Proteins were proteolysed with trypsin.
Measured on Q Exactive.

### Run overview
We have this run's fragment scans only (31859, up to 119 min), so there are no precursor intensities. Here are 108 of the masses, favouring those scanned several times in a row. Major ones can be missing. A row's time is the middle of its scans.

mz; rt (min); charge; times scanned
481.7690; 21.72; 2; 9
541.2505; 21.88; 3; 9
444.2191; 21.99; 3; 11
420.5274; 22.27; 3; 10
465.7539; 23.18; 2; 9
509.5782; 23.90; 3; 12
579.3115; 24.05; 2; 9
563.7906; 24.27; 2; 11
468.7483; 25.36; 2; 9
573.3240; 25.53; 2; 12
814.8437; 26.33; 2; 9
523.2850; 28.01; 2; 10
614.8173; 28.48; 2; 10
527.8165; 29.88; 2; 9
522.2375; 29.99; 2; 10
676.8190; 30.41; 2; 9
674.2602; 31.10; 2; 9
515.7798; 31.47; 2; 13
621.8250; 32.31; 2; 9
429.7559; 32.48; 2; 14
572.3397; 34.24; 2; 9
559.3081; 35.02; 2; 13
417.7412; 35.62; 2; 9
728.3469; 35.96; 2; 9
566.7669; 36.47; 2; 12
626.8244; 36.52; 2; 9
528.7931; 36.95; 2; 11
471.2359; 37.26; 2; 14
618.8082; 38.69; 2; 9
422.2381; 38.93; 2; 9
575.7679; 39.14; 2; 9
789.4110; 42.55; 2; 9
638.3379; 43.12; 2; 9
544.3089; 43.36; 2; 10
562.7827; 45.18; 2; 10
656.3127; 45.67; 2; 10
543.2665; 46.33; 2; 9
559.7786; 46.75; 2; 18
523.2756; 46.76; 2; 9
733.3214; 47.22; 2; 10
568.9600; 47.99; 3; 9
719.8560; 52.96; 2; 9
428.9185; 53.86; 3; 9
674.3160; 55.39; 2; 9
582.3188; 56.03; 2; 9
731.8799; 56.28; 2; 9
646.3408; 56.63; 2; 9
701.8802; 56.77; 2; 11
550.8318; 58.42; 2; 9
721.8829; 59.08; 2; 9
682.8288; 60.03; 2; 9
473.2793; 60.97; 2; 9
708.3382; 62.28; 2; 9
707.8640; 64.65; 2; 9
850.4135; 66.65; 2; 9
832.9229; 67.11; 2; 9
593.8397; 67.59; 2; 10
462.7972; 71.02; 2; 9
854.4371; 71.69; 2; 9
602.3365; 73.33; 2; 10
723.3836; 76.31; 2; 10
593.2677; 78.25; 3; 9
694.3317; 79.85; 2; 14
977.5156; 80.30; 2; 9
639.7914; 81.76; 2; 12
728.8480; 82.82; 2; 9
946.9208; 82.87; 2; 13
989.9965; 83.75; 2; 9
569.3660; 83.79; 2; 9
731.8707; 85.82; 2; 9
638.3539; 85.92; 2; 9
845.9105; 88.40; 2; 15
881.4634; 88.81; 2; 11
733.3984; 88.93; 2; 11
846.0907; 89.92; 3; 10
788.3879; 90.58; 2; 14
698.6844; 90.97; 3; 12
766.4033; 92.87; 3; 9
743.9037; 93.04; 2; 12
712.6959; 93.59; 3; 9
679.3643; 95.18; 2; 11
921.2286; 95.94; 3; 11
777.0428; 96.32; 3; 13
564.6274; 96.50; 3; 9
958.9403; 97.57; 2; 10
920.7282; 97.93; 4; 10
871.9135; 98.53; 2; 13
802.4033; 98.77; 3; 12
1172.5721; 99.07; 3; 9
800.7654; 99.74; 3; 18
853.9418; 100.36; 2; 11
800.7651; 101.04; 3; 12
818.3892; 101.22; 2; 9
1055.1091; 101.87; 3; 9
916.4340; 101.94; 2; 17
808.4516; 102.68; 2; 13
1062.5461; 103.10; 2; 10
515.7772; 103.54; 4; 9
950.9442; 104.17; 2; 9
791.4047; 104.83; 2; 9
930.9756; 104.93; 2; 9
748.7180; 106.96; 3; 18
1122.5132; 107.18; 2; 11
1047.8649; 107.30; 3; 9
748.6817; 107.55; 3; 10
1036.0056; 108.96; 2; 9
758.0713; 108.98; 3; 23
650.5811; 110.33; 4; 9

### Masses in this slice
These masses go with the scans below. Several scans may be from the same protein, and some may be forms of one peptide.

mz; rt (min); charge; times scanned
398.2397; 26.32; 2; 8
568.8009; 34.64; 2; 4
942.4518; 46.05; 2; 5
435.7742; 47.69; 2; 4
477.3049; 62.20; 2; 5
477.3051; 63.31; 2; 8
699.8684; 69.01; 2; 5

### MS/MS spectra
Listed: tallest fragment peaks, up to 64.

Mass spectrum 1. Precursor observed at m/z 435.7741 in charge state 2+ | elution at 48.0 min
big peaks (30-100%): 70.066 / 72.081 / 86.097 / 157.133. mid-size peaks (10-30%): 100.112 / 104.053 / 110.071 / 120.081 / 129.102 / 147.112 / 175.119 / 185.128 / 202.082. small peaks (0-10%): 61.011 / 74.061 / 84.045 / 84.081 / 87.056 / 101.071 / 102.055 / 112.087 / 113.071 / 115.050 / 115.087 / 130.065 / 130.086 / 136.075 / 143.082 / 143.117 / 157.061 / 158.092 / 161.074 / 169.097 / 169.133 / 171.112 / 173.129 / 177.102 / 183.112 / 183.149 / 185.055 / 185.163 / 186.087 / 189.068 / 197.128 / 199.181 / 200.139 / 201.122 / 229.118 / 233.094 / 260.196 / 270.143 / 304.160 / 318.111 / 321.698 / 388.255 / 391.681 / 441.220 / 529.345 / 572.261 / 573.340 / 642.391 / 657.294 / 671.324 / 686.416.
Matches:
1. IALANGALK (prob. 65%)
Matched peaks: K-NH3 immonium (84.081), L/I immonium (86.097), N immonium (87.056), y1-H2O (129.102), y1-NH3 (130.086), y1 (147.112), a2 (157.133), b2 (185.128), y2 (260.196), y4 (388.255), y6 (573.340), y7 (686.416)

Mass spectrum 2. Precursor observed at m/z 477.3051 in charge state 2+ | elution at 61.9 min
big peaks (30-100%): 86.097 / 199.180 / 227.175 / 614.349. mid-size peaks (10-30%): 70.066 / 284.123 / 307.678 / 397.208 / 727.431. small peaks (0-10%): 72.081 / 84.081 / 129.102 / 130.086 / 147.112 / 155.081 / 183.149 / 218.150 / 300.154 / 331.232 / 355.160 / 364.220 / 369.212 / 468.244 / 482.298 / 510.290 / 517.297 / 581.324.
Matches: none found

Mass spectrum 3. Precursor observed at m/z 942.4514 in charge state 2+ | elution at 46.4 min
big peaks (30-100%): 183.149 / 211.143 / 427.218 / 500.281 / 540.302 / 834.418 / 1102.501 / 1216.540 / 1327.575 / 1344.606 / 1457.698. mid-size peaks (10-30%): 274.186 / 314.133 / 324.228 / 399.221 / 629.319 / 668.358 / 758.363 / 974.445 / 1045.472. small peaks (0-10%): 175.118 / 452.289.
Matches:
1. LLYC(+57.02)SFC(+57.02)GKSQHEVR (prob. 90%)
Matched peaks: y1 (175.118), y2 (274.186), y5 (668.358), b10 (1216.540), b11-NH3 (1327.575), b11 (1344.606)

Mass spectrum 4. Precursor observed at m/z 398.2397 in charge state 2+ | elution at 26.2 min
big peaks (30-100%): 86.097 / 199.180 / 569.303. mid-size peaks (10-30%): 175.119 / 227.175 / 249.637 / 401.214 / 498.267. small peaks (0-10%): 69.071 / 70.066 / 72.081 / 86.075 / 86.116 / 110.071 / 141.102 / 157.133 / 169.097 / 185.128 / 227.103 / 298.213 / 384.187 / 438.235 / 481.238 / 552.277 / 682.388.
Matches:
1. LLDHGIK (prob. 35%)
2. LLDHGLK (prob. 35%)
Source protein: Protein kinase domain-containing protein (PANT1444_LOCUS14791, A0A7S0EY47), if the peptide is right
Matched peaks for the leading candidate: L/I immonium (86.097), H immonium (110.071), a2 (199.180), b2 (227.175), y5-NH3 (552.277), y5 (569.303), y6 (682.388)

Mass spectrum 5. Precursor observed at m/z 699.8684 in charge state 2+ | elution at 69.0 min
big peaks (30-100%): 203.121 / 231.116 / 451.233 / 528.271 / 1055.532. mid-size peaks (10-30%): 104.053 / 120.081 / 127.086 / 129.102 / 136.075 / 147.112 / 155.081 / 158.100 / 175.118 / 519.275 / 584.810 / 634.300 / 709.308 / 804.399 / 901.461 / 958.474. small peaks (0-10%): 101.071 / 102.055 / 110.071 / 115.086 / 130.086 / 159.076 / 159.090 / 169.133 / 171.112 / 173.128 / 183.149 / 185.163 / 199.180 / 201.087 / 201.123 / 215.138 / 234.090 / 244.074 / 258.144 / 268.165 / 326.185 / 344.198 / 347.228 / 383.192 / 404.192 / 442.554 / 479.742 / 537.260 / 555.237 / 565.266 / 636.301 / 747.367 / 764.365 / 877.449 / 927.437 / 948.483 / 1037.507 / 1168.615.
Matches:
1. VMLPM(+15.99)TQIAHNK (prob. 85%)
Matched peaks: Q immonium (101.071), M immonium (104.053), H immonium (110.071), y1-H2O (129.102), y1-NH3 (130.086), y1 (147.112), a2 (203.121), b2 (231.116), b3-H2O (326.185), b3 (344.198), y8++ (479.742), y9++ (528.271), y10++ (584.810), y8 (958.474), y9-H2O (1037.507), y9 (1055.532), y10 (1168.615)

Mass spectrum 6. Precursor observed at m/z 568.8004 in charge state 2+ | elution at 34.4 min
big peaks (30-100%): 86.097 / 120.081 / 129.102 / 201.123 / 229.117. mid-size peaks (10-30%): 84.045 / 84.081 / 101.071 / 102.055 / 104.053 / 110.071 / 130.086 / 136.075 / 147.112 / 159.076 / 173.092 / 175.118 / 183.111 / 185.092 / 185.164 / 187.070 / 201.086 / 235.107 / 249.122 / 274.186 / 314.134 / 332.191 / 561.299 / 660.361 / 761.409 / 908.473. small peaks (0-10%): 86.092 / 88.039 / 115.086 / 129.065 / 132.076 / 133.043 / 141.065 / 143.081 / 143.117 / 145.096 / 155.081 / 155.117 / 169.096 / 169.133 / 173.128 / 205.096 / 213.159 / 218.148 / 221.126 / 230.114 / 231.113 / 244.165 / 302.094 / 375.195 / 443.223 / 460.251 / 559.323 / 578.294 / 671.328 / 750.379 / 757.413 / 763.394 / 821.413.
Matches:
1. VEFTVTQGQK (prob. 99%)
Matched peaks: E-H2O immonium (84.045), K-NH3 immonium (84.081), Q immonium (101.071), E immonium (102.055), F immonium (120.081), y1-H2O (129.102), y1-NH3 (130.086), y1 (147.112), a2 (201.123), b2 (229.117), y3 (332.191), y4-NH3 (443.223), y4 (460.251), y5 (561.299), y6 (660.361), y7 (761.409), y8 (908.473)

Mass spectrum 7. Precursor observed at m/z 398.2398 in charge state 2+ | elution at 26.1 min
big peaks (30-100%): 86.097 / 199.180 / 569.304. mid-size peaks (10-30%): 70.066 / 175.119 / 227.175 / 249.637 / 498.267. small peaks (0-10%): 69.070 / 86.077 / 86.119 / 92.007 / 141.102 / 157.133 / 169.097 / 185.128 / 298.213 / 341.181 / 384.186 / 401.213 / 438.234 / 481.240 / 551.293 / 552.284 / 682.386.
Matches:
1. LLDHGIK (prob. 40%)
2. LLDHGLK (prob. 40%)
Source protein: Protein kinase domain-containing protein (PANT1444_LOCUS14791, A0A7S0EY47), if the peptide is right
Matched peaks for the leading candidate: L/I immonium (86.097), a2 (199.180), b2 (227.175), y5-H2O (551.293), y5-NH3 (552.284), y5 (569.304), y6 (682.386)

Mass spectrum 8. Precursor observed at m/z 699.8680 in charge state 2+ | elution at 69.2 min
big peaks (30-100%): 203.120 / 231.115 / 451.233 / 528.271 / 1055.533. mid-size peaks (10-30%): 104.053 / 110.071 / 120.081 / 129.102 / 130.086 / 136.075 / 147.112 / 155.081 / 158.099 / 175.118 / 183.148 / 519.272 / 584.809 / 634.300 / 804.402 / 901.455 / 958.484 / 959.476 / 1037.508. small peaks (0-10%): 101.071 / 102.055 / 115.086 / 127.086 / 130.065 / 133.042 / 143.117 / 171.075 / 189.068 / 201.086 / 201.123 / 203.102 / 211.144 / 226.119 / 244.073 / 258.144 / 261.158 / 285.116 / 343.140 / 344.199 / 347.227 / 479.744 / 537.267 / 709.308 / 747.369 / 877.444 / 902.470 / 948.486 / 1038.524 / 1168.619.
Same precursor as scan 5 and at about the same time. Shared peaks include that scan's b3, y1, y8, y8++, y9, y9++, y10 and y10++.
Matches:
1. VMLPM(+15.99)TQIAHNK (prob. 90%)
Matched peaks: Q immonium (101.071), M immonium (104.053), H immonium (110.071), y1-H2O (129.102), y1-NH3 (130.086), y1 (147.112), int(LP-CO) (183.148), a2 (203.120), int(LP) (211.144), b2 (231.115), y2 (261.158), b3 (344.199), y8++ (479.744), y9-H2O++ (519.272), y9++ (528.271), y10++ (584.809), y8 (958.484), y9-H2O (1037.508), y9-NH3 (1038.524), y9 (1055.533), y10 (1168.619)

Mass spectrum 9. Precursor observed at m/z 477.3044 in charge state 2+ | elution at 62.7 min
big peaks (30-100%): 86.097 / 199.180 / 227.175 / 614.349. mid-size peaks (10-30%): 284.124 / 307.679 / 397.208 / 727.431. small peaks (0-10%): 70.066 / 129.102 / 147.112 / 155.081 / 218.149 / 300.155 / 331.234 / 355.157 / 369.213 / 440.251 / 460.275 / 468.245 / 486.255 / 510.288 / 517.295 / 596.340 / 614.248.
Matches: no reliable match

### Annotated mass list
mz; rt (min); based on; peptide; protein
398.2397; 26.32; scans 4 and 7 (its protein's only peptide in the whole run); LLDHGIK (only a guess); Protein kinase domain-containing protein (A0A7S0EY47), if the peptide is right (rests on one peptide)
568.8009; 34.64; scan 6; VEFTVTQGQK; -
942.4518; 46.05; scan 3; LLYC(+57.02)SFC(+57.02)GKSQHEVR; -
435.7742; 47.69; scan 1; IALANGALK (uncertain); -
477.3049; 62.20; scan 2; unknown; -
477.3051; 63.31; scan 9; unknown; -
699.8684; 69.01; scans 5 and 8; VMLPM(+15.99)TQIAHNK; -